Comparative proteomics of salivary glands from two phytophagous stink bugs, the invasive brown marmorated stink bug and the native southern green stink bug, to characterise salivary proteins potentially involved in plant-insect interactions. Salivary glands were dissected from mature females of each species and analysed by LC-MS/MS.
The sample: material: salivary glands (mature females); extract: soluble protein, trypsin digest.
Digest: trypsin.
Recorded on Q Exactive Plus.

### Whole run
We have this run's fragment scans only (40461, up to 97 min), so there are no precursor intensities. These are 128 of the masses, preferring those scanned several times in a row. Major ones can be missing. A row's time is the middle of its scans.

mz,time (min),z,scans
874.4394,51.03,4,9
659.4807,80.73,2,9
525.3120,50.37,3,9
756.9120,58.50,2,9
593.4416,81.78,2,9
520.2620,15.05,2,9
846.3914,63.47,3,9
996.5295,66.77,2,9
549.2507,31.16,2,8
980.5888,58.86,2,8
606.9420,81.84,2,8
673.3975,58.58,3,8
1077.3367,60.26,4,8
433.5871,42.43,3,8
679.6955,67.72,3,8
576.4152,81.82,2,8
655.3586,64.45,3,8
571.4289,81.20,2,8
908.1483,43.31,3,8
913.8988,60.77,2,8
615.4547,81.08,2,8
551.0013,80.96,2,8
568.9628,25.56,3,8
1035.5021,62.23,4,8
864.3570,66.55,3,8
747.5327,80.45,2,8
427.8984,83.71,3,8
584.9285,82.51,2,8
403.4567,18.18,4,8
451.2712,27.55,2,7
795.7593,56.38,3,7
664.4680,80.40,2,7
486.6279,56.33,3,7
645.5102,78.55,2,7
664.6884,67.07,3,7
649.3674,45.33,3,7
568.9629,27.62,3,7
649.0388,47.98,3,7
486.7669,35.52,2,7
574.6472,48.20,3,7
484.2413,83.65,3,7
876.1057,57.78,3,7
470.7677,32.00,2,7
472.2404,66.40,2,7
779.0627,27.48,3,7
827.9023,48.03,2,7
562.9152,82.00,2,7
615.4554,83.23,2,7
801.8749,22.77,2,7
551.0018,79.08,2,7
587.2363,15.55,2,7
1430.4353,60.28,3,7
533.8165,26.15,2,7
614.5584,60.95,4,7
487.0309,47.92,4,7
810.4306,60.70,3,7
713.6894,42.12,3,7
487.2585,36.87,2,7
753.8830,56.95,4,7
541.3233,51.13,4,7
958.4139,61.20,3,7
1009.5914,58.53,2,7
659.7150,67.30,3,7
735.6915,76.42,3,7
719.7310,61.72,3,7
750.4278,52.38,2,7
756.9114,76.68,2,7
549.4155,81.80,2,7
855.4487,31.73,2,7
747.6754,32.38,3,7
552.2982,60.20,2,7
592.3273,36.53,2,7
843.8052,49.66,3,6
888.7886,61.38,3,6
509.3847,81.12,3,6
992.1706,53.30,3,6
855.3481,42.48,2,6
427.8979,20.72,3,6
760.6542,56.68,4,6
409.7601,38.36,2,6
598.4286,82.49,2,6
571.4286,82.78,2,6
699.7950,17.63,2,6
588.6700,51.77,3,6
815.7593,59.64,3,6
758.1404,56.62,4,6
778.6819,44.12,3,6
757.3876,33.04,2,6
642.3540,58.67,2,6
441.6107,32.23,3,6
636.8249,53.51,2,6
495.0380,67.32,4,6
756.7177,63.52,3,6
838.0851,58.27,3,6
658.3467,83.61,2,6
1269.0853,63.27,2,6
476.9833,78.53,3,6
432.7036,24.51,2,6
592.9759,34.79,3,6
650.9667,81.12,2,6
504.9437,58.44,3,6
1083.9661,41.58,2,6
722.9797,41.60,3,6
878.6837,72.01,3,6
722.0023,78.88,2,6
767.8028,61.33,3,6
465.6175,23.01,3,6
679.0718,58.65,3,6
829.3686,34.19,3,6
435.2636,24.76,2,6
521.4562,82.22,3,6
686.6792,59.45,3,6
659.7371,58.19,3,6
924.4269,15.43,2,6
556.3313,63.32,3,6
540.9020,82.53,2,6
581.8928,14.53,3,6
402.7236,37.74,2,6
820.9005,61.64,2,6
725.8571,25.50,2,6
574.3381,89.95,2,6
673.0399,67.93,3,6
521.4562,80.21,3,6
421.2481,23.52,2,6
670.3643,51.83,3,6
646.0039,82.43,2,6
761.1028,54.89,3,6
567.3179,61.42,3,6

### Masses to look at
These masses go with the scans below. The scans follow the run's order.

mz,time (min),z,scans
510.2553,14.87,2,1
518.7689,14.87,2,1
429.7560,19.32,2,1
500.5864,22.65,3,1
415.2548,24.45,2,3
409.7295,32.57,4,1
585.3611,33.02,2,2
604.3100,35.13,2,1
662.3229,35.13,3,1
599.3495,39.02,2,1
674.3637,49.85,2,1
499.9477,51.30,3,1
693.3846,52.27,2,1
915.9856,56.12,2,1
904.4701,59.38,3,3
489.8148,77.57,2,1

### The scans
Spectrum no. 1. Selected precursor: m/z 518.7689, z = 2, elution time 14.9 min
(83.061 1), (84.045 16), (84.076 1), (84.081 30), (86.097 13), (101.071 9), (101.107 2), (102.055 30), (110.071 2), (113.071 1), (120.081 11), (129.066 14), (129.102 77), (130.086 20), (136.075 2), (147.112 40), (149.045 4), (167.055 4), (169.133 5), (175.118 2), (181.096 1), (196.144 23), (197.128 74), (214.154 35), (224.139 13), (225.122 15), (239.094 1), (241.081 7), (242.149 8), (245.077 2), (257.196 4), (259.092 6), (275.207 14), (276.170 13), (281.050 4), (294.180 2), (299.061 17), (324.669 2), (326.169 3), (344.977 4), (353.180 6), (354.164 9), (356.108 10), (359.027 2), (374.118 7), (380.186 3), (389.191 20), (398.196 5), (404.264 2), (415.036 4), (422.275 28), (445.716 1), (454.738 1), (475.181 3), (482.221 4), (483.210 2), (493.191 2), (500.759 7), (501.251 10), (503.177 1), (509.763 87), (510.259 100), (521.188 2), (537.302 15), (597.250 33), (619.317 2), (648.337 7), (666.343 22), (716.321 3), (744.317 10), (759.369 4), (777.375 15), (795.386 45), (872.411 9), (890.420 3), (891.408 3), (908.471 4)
Candidate: QIEEDFKK
How sure: very high
Fragment ions: imm. E-H2O (84.045) | imm. K-NH3 (84.081) | imm. L/I (86.097) | a1 (101.071) | imm. K (101.107) | imm. E (102.055) | imm. F (120.081) | y1-H2O (129.102) | y1-NH3 (130.086) | y1 (147.112) | a2 (214.154) | b2-H2O (224.139) | b2-NH3 (225.122) | int EE-H2O (241.081) | b2 (242.149) | int ED (245.077) | y2-H2O (257.196) | int EE (259.092) | y2 (275.207) | int FK (276.170) | y5-H2O++ (324.669) | b3-H2O (353.180) | b3-NH3 (354.164) | int EED-H2O (356.108) | int EED (374.118) | y6-H2O++ (389.191) | y6++ (398.196) | y3-H2O (404.264) | y3 (422.275) | b7++ (445.716) | y7++ (454.738) | b4-H2O (482.221) | b4-NH3 (483.210) | parent-H2O++ (509.763) | parent-NH3++ (510.259) | int EEDF (521.188) | y4 (537.302) | b5-H2O (597.250) | y5-H2O (648.337) | y5 (666.343) | b6-H2O (744.317) | y6-H2O (777.375) | y6 (795.386) | b7-H2O (872.411) | b7 (890.420) | y7 (908.471)

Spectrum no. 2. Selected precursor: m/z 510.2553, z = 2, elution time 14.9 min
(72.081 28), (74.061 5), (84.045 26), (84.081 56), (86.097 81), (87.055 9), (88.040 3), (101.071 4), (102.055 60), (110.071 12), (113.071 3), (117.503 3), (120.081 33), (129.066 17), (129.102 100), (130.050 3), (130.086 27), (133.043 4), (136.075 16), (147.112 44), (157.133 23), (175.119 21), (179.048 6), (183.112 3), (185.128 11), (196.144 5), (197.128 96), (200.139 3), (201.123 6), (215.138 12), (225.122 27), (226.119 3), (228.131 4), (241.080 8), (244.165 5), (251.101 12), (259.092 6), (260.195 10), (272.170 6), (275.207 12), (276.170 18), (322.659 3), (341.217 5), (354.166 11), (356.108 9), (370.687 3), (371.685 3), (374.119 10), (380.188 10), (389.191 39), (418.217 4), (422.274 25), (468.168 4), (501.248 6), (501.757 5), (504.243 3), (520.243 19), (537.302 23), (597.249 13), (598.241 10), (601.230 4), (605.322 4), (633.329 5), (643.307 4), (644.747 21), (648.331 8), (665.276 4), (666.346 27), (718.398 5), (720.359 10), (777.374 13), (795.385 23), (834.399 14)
Relative to scan 1, this peptide measures about 17.03 Da lighter. Shared peaks include scan 1's y1, y2, y3, y4, y5 and y6. Shifted by that mass: that scan's b2 to 225.122.
Candidate: [-17.0265]-QIEEDFKK
How sure: very high
Fragment ions: a1 (84.045) | imm. K-NH3 (84.081) | imm. L/I (86.097) | imm. D (88.040) | imm. Q (101.071) | imm. E (102.055) | imm. F (120.081) | y1-H2O (129.102) | y1-NH3 (130.086) | y1 (147.112) | a2 (197.128) | b2 (225.122) | int EE-H2O (241.080) | int EE (259.092) | y2 (275.207) | int FK (276.170) | b3 (354.166) | int EED-H2O (356.108) | int EED (374.119) | y6-H2O++ (389.191) | y3 (422.274) | parent-H2O++ (501.248) | y4 (537.302) | b5 (598.241) | y5-H2O (648.331) | y5 (666.346) | y6-H2O (777.374) | y6 (795.385)

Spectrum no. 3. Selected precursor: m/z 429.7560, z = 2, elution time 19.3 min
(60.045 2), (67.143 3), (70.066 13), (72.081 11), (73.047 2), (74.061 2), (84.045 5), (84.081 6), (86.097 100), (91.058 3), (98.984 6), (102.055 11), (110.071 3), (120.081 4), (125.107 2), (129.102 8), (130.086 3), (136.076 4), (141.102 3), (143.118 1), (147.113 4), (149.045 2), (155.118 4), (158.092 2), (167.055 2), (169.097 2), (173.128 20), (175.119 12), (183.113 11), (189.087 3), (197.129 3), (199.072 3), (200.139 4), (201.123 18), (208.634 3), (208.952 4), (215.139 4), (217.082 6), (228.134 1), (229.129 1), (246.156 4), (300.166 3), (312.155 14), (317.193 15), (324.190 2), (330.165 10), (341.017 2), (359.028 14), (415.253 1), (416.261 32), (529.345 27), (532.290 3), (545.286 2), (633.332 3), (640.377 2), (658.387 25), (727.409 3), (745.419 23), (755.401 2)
Candidate: LSEIVAAR
How sure: very high
Fragment ions: imm. S (60.045) | imm. V (72.081) | imm. E-H2O (84.045) | imm. L/I (86.097) | imm. E (102.055) | y1-NH3 (158.092) | a2 (173.128) | y1 (175.119) | b2-H2O (183.113) | int SE-CO (189.087) | int SE-H2O (199.072) | b2 (201.123) | y4++ (208.634) | int SE (217.082) | y2-NH3 (229.129) | y2 (246.156) | y3-NH3 (300.166) | b3-H2O (312.155) | y3 (317.193) | b3 (330.165) | y4 (416.261) | y5 (529.345) | y6-H2O (640.377) | y6 (658.387) | y7-H2O (727.409) | y7 (745.419)

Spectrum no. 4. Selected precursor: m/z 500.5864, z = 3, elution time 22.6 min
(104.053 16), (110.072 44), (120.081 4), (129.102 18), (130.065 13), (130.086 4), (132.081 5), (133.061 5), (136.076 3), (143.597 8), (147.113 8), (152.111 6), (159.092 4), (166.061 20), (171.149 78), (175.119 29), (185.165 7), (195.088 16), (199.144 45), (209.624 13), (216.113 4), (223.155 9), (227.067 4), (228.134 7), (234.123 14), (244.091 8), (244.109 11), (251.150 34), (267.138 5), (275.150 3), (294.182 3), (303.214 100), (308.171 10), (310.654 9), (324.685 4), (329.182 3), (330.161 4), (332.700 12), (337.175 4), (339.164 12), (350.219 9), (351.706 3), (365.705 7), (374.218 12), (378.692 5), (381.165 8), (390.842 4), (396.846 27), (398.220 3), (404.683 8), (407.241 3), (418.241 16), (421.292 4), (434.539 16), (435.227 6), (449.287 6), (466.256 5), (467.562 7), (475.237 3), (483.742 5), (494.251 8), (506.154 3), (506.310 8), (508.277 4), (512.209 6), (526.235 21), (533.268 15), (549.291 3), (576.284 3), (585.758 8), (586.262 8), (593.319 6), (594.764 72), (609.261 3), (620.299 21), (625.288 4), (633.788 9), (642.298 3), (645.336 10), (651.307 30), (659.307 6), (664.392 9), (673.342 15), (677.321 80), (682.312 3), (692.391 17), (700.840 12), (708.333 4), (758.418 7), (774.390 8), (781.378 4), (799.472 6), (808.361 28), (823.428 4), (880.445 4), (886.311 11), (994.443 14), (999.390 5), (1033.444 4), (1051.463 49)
Candidate: VVIHGWMGSDDKR
How sure: very high
Fragment ions: imm. M (104.053) | imm. H (110.072) | y2-NH3++ (143.597) | y2++ (152.111) | imm. W (159.092) | a2 (171.149) | y1 (175.119) | int HG (195.088) | b2 (199.144) | y3++ (209.624) | int GW-CO (216.113) | int IH-CO (223.155) | int GW (244.109) | int IH (251.150) | y4++ (267.138) | y2 (303.214) | int IHG (308.171) | y5++ (310.654) | y6-H2O++ (330.161) | y6++ (339.164) | int VIH (350.219) | int HGW (381.165) | y10+++ (396.846) | y7++ (404.683) | int VIHG (407.241) | y3 (418.241) | a4 (421.292) | y11+++ (434.539) | b4 (449.287) | y12+++ (467.562) | b9-H2O++ (475.237) | int IHGW (494.251) | b5 (506.310) | int HGWM (512.209) | y9++ (526.235) | y4 (533.268) | y10-H2O++ (585.758) | y10-H2O++ M+1 (586.262) | y10++ (594.764) | y5 (620.299) | y11-H2O++ (642.298) | y11++ (651.307) | y6-H2O (659.307) | a6 (664.392) | y6 (677.321) | b6 (692.391) | y12++ (700.840) | y7 (808.361) | b7 (823.428) | b8 (880.445) | y8 (994.443) | y9-H2O (1033.444) | y9 (1051.463)

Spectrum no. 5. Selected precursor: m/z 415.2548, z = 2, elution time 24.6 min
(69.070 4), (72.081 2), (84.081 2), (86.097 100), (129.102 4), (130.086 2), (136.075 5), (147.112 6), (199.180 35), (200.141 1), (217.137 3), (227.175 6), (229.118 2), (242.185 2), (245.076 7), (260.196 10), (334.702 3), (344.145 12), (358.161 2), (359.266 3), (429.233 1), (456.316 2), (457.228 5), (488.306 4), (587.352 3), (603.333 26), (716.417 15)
Candidate: ILDDILK
How sure: very low
Next best: LIDDLLK [very low]; IIDDLLK [very low]; LLDDLLK [very low]
Mass alone cannot separate the I and L versions.
Fragment ions under the best match: imm. K-NH3 (84.081) | imm. L/I (86.097) | y1-H2O (129.102) | y1-NH3 (130.086) | y1 (147.112) | a2 (199.180) | b2 (227.175) | int LD (229.118) | y2-H2O (242.185) | y2 (260.196) | int LDD (344.145) | a4 (429.233) | b4 (457.228) | y4 (488.306) | y5 (603.333) | y6 (716.417)

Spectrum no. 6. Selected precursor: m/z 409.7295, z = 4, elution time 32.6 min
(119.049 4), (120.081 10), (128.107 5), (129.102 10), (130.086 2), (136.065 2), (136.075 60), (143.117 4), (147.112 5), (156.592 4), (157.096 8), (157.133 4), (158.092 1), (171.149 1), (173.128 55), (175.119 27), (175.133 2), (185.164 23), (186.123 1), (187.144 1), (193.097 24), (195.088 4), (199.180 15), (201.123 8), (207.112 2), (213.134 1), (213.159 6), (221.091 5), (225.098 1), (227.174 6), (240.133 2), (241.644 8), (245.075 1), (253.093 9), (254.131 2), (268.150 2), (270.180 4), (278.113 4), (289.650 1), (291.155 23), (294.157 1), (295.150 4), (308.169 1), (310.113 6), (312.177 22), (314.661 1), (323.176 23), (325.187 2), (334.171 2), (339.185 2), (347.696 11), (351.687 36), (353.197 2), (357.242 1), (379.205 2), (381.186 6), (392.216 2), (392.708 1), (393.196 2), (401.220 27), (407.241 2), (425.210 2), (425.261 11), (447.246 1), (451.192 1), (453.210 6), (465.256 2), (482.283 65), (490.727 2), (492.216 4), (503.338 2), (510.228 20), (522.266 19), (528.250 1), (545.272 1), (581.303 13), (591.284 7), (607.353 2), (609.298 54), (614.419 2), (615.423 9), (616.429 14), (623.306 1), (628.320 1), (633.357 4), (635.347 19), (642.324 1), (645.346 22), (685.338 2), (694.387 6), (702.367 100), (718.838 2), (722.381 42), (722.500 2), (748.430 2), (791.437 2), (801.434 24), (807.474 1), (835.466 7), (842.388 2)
Candidate: SLDHGVLIVGYGIHR
How sure: very high
Fragment ions: int GV-CO (129.102) | imm. Y (136.075) | y2++ (156.592) | int GV (157.096) | y1-NH3 (158.092) | a2 (173.128) | y1 (175.119) | int VL-CO (185.164) | int GY-CO (193.097) | int HG (195.088) | int LI-CO (199.180) | b2 (201.123) | y3++ (213.134) | int VL (213.159) | int GY (221.091) | int DH-CO (225.098) | int LI (227.174) | y4++ (241.644) | int DH (253.093) | int GVL (270.180) | int GYG (278.113) | int HGV (294.157) | y2-NH3 (295.150) | int GIH (308.169) | int DHG (310.113) | y2 (312.177) | y5-NH3++ (314.661) | y5++ (323.176) | y6++ (351.687) | y7-NH3++ (392.708) | y7++ (401.220) | int HGVL (407.241) | a4 (425.210) | y3 (425.261) | b4 (453.210) | y4-NH3 (465.256) | y4 (482.283) | b5-H2O (492.216) | b5 (510.228) | a6 (581.303) | b6-H2O (591.284) | b6 (609.298) | y5-NH3 (628.320) | y5 (645.346) | y6-NH3 (685.338) | a7 (694.387) | y6 (702.367) | b7 (722.381) | y7 (801.434) | a8 (807.474) | b8 (835.466)

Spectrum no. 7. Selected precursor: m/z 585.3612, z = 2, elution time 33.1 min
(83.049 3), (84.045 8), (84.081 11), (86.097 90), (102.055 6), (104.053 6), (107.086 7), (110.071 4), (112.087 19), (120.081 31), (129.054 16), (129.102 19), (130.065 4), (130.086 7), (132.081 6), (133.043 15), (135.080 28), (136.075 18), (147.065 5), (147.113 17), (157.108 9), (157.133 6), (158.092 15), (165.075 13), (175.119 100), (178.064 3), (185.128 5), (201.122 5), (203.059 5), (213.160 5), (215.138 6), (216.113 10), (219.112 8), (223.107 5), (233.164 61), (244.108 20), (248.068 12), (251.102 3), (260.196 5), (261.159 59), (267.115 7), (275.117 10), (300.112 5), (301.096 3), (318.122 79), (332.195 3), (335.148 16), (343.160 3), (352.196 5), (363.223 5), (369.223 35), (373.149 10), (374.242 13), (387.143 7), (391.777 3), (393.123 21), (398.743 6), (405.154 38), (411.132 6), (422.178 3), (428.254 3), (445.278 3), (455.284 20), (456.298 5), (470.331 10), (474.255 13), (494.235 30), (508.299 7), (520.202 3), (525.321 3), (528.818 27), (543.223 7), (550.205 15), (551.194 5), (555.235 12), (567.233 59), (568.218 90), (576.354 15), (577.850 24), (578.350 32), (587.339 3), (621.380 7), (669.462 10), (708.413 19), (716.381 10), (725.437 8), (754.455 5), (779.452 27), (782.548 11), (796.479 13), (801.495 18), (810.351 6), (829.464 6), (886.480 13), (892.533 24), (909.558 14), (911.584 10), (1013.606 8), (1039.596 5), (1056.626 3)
Candidate: IFLASIRPPR
How sure: very high
Fragment ions: imm. L/I (86.097) | imm. R-NH3 (112.087) | imm. F (120.081) | y1-H2O (157.108) | int LA-CO (157.133) | y1-NH3 (158.092) | y1 (175.119) | int LA (185.128) | int SI (201.122) | a2 (233.164) | b2 (261.159) | int FLA (332.195) | y3-NH3 (352.196) | y6++ (363.223) | y3 (369.223) | b3 (374.242) | y7++ (398.743) | b4 (445.278) | y8++ (455.284) | y4-NH3 (508.299) | y4 (525.321) | y9++ (528.818) | parent-H2O++ (576.354) | y5-NH3 (621.380) | y6-NH3 (708.413) | y6 (725.437) | y7-NH3 (779.452) | y7 (796.479) | b7 (801.495) | y8-NH3 (892.533) | y8 (909.558) | y9-NH3 (1039.596) | y9 (1056.626)

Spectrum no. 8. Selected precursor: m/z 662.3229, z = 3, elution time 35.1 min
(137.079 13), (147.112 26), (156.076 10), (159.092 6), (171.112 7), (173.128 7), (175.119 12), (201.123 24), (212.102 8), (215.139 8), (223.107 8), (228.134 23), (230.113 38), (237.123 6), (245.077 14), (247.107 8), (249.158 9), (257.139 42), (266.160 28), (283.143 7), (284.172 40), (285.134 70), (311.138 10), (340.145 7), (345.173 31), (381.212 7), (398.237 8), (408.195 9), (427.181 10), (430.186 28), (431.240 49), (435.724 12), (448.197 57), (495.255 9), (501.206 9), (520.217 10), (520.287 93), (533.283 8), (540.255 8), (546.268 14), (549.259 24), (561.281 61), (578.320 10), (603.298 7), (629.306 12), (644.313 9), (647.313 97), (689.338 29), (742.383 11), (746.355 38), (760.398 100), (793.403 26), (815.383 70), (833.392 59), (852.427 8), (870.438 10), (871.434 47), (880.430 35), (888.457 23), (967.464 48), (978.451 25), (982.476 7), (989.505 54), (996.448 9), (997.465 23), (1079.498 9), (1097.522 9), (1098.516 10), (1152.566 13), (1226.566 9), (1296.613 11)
Candidate: HFYVQGTYTQLTDFHK
How sure: very high
Fragment ions: y1 (147.112) | int TQ-H2O (212.102) | int LT (215.139) | int VQ (228.134) | int TQ (230.113) | a2 (257.139) | y2-H2O (266.160) | int FY-CO (283.143) | y2 (284.172) | b2 (285.134) | int FY (311.138) | b7-H2O++ (408.195) | b3-H2O (430.186) | y3 (431.240) | y7-H2O++ (435.724) | b3 (448.197) | y8++ (495.255) | int TDFH (501.206) | b9-H2O++ (540.255) | y4 (546.268) | b9++ (549.259) | y5-H2O (629.306) | y5 (647.313) | y6-H2O (742.383) | y6 (760.398) | b7-H2O (815.383) | b7 (833.392) | y7-H2O (870.438) | y7-NH3 (871.434) | y7 (888.457) | b8-H2O (978.451) | y8 (989.505) | b8 (996.448) | b9-H2O (1079.498) | y9 (1152.566)

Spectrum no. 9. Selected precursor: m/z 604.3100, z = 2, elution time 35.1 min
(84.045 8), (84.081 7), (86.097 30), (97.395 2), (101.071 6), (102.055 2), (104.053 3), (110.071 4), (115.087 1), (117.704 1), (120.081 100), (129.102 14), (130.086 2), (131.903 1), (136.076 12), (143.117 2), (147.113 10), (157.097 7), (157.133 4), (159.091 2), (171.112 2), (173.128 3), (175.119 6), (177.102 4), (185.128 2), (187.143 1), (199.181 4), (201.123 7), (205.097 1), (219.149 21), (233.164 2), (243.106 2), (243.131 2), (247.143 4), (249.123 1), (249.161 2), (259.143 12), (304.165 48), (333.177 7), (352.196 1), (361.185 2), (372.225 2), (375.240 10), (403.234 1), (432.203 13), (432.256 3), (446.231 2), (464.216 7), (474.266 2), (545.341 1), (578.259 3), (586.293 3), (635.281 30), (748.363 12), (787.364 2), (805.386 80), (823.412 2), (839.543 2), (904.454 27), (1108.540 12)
Candidate: VGFVGLGNMGEK
How sure: very high
Fragment ions: imm. E-H2O (84.045) | imm. K-NH3 (84.081) | imm. L/I (86.097) | imm. E (102.055) | imm. M (104.053) | imm. F (120.081) | a2 (129.102) | y1-NH3 (130.086) | int GL-CO (143.117) | y1 (147.113) | b2 (157.097) | int GL (171.112) | int GF-CO (177.102) | int GF (205.097) | int FV-CO (219.149) | int FV (247.143) | b3 (304.165) | y3 (333.177) | int GFVG (361.185) | a4 (375.240) | b4 (403.234) | y4 (464.216) | y5 (578.259) | y6 (635.281) | y7 (748.363) | y8 (805.386) | y9 (904.454) | y11 (1108.540)

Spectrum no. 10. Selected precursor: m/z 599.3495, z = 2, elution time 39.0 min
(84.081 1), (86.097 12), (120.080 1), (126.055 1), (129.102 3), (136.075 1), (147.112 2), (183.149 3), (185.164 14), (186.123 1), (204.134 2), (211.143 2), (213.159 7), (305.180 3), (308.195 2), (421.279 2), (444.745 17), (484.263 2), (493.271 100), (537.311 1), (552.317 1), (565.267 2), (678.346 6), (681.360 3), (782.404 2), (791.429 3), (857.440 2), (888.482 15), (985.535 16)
Candidate: IVPPILMETGK
How sure: very high
Fragment ions: imm. K-NH3 (84.081) | imm. L/I (86.097) | y1-H2O (129.102) | y1 (147.112) | int PI-CO (183.149) | a2 (185.164) | y2-H2O (186.123) | y2 (204.134) | int PI (211.143) | b2 (213.159) | y3 (305.180) | int PPI (308.195) | int PPIL (421.279) | y8++ (444.745) | y9-H2O++ (484.263) | y9++ (493.271) | int PPILM (552.317) | y5 (565.267) | y6 (678.346) | int PPILME (681.360) | y7 (791.429) | y8 (888.482) | y9 (985.535)

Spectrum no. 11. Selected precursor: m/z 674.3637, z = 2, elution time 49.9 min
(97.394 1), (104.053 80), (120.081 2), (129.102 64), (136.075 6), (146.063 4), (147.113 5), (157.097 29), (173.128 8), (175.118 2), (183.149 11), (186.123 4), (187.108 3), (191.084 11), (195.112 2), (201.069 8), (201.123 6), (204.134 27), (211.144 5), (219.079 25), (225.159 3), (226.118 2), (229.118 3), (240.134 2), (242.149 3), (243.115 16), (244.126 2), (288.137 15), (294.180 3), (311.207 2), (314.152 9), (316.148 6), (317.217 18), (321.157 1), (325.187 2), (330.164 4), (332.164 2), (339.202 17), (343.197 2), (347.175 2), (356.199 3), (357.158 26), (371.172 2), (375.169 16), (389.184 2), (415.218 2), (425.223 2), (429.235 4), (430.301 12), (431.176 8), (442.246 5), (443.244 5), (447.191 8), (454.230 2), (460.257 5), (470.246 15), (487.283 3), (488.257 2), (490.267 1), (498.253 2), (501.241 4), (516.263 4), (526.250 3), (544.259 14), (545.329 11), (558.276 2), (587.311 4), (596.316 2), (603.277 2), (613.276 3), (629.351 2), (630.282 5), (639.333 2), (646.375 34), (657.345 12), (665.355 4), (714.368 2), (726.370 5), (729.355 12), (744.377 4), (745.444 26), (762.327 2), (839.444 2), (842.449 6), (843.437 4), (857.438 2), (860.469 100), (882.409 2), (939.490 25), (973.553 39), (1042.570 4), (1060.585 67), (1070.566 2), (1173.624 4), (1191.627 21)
Candidate: GVMSIDVTDLLGK
How sure: very high
Fragment ions: imm. M (104.053) | a2 (129.102) | y1 (147.113) | b2 (157.097) | int SI-CO (173.128) | y2-H2O (186.123) | y2-NH3 (187.108) | int MS-CO (191.084) | int MS-H2O (201.069) | int SI (201.123) | y2 (204.134) | int MS (219.079) | int ID (229.118) | b3 (288.137) | int MSI-H2O (314.152) | int SID (316.148) | y3 (317.217) | int TDL (330.164) | int MSI (332.164) | a4 (347.175) | b4-H2O (357.158) | b4 (375.169) | int SIDV (415.218) | int IDVT (429.235) | y4 (430.301) | int DVTD (431.176) | int MSID (447.191) | a5 (460.257) | b5-H2O (470.246) | y9++ (487.283) | b5 (488.257) | y5 (545.329) | y11-H2O++ (587.311) | y11++ (596.316) | b6 (603.277) | y6-NH3 (629.351) | y6 (646.375) | parent-H2O++ (665.355) | y7 (745.444) | y8-NH3 (843.437) | y8 (860.469) | y9 (973.553) | y10-H2O (1042.570) | y10 (1060.585) | y11-H2O (1173.624) | y11 (1191.627)
Another precursor seems to contribute: IQTFYNDSLPIVEYYR, charge 3, m/z 674.34; its peaks: y1 (175.118) | b2 (242.149) | b3 (343.197) | b4 (490.267) | y3 (501.241) | y4 (630.282) | y5 (729.355) | y7 (939.490)

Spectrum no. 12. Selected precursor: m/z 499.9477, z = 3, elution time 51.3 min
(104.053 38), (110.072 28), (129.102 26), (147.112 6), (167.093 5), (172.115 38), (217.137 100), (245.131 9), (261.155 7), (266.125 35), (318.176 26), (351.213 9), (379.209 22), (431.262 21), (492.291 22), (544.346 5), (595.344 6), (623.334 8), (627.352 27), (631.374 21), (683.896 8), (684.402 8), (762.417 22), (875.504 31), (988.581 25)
Candidate: MIAGHLLMSLLGNK
How sure: very high
Fragment ions: imm. M (104.053) | imm. H (110.072) | y1-H2O (129.102) | y1 (147.112) | a2 (217.137) | b2 (245.131) | y2 (261.155) | int AGH (266.125) | y3 (318.176) | int IAGH (379.209) | y4 (431.262) | y5 (544.346) | b6 (623.334) | y12++ (627.352) | y6 (631.374) | y13++ (683.896) | y13++ M+1 (684.402) | y7 (762.417) | y8 (875.504) | y9 (988.581)

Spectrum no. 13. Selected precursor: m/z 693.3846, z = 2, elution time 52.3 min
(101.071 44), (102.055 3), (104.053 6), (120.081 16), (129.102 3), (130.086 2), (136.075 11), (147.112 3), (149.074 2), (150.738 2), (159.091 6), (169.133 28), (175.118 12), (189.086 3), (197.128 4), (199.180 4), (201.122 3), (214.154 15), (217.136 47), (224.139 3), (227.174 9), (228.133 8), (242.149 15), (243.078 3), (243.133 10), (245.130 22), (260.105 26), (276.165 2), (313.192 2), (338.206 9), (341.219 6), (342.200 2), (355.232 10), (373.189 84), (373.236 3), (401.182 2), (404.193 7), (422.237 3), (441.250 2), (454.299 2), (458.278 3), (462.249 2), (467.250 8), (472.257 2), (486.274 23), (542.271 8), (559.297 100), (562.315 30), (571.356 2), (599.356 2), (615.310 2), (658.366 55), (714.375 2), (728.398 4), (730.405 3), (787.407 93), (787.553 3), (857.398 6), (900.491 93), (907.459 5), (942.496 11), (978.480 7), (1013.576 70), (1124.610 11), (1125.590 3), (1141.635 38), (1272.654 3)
Candidate: IMQLLEVPWTR
How sure: very high
Fragment ions: imm. Q (101.071) | imm. E (102.055) | imm. M (104.053) | imm. W (159.091) | int VP-CO (169.133) | y1 (175.118) | int VP (197.128) | int LL-CO (199.180) | int QL-CO (214.154) | a2 (217.136) | int LL (227.174) | int QL (242.149) | int LE (243.133) | b2 (245.130) | int MQ (260.105) | y2 (276.165) | int LEV (342.200) | int QLL (355.232) | b3 (373.189) | a4 (458.278) | y3 (462.249) | b4 (486.274) | y4-NH3 (542.271) | y4 (559.297) | y9-H2O++ (562.315) | b5 (599.356) | y5 (658.366) | b6 (728.398) | y6 (787.407) | y7 (900.491) | y8 (1013.576) | y9-NH3 (1124.610) | y9 (1141.635)

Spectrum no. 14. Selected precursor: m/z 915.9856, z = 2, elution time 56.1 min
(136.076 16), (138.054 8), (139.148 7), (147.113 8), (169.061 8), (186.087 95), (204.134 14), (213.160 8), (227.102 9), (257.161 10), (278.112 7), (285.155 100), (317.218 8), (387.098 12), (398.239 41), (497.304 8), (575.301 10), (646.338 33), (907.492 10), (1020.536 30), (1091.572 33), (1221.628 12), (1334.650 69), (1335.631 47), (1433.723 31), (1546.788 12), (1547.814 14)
Candidate: ANVLVNEANFLAEEIGK
How sure: very high
Fragment ions: y1 (147.113) | b2-NH3 (169.061) | b2 (186.087) | y2 (204.134) | int VL (213.160) | a3 (257.161) | b3 (285.155) | y3 (317.218) | b4 (398.239) | b5 (497.304) | y5 (575.301) | y6 (646.338) | y9 (1020.536) | y10 (1091.572) | y12 (1334.650) | y13 (1433.723)

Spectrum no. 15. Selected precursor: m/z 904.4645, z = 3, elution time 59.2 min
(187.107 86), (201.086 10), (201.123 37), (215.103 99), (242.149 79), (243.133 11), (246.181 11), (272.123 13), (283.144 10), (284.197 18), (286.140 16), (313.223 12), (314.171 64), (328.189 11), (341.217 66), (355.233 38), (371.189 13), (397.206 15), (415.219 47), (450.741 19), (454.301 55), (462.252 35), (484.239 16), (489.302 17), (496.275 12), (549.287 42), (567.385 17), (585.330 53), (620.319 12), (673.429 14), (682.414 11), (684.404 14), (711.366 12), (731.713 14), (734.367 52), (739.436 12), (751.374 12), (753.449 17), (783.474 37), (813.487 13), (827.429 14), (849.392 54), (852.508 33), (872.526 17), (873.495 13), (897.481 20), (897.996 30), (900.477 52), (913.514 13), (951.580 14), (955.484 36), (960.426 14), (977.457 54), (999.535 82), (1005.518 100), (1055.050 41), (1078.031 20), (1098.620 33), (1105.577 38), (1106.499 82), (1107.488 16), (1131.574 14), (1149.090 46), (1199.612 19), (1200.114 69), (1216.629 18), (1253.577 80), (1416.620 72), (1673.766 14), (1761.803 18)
Candidate: AVAVLIGEVVSGTVYFEQDNASSEVK
How sure: very high
Fragment ions: b3 (242.149) | y2 (246.181) | int AVL (284.197) | int GEV (286.140) | a4 (313.223) | int EVV (328.189) | b4 (341.217) | int EVVS (415.219) | b5 (454.301) | y4 (462.252) | y5 (549.287) | b6 (567.385) | y6 (620.319) | y7 (734.367) | b8 (753.449) | y8 (849.392) | b9 (852.508) | b10 (951.580) | y9-NH3 (960.426) | y9 (977.457) | y10 (1106.499) | y11 (1253.577) | y12 (1416.620) | y15 (1673.766)

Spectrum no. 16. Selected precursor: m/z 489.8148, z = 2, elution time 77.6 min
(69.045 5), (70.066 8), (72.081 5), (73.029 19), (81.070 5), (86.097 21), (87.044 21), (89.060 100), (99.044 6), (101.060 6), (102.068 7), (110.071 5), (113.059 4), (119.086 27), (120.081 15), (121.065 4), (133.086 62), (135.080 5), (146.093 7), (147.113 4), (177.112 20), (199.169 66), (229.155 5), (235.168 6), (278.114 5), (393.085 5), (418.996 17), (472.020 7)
Candidate: unidentified

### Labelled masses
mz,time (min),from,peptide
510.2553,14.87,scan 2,[-17.0265]-QIEEDFKK
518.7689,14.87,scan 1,QIEEDFKK
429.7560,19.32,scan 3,LSEIVAAR
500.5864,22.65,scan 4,VVIHGWMGSDDKR
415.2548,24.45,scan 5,ILDDILK (only a guess)
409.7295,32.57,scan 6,SLDHGVLIVGYGIHR
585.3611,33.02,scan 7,IFLASIRPPR
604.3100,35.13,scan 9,VGFVGLGNMGEK
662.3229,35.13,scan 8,HFYVQGTYTQLTDFHK
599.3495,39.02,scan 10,IVPPILMETGK
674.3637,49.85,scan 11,GVMSIDVTDLLGK
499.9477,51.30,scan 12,MIAGHLLMSLLGNK
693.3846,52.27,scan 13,IMQLLEVPWTR
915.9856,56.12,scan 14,ANVLVNEANFLAEEIGK
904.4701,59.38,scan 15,AVAVLIGEVVSGTVYFEQDNASSEVK
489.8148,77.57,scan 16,unassigned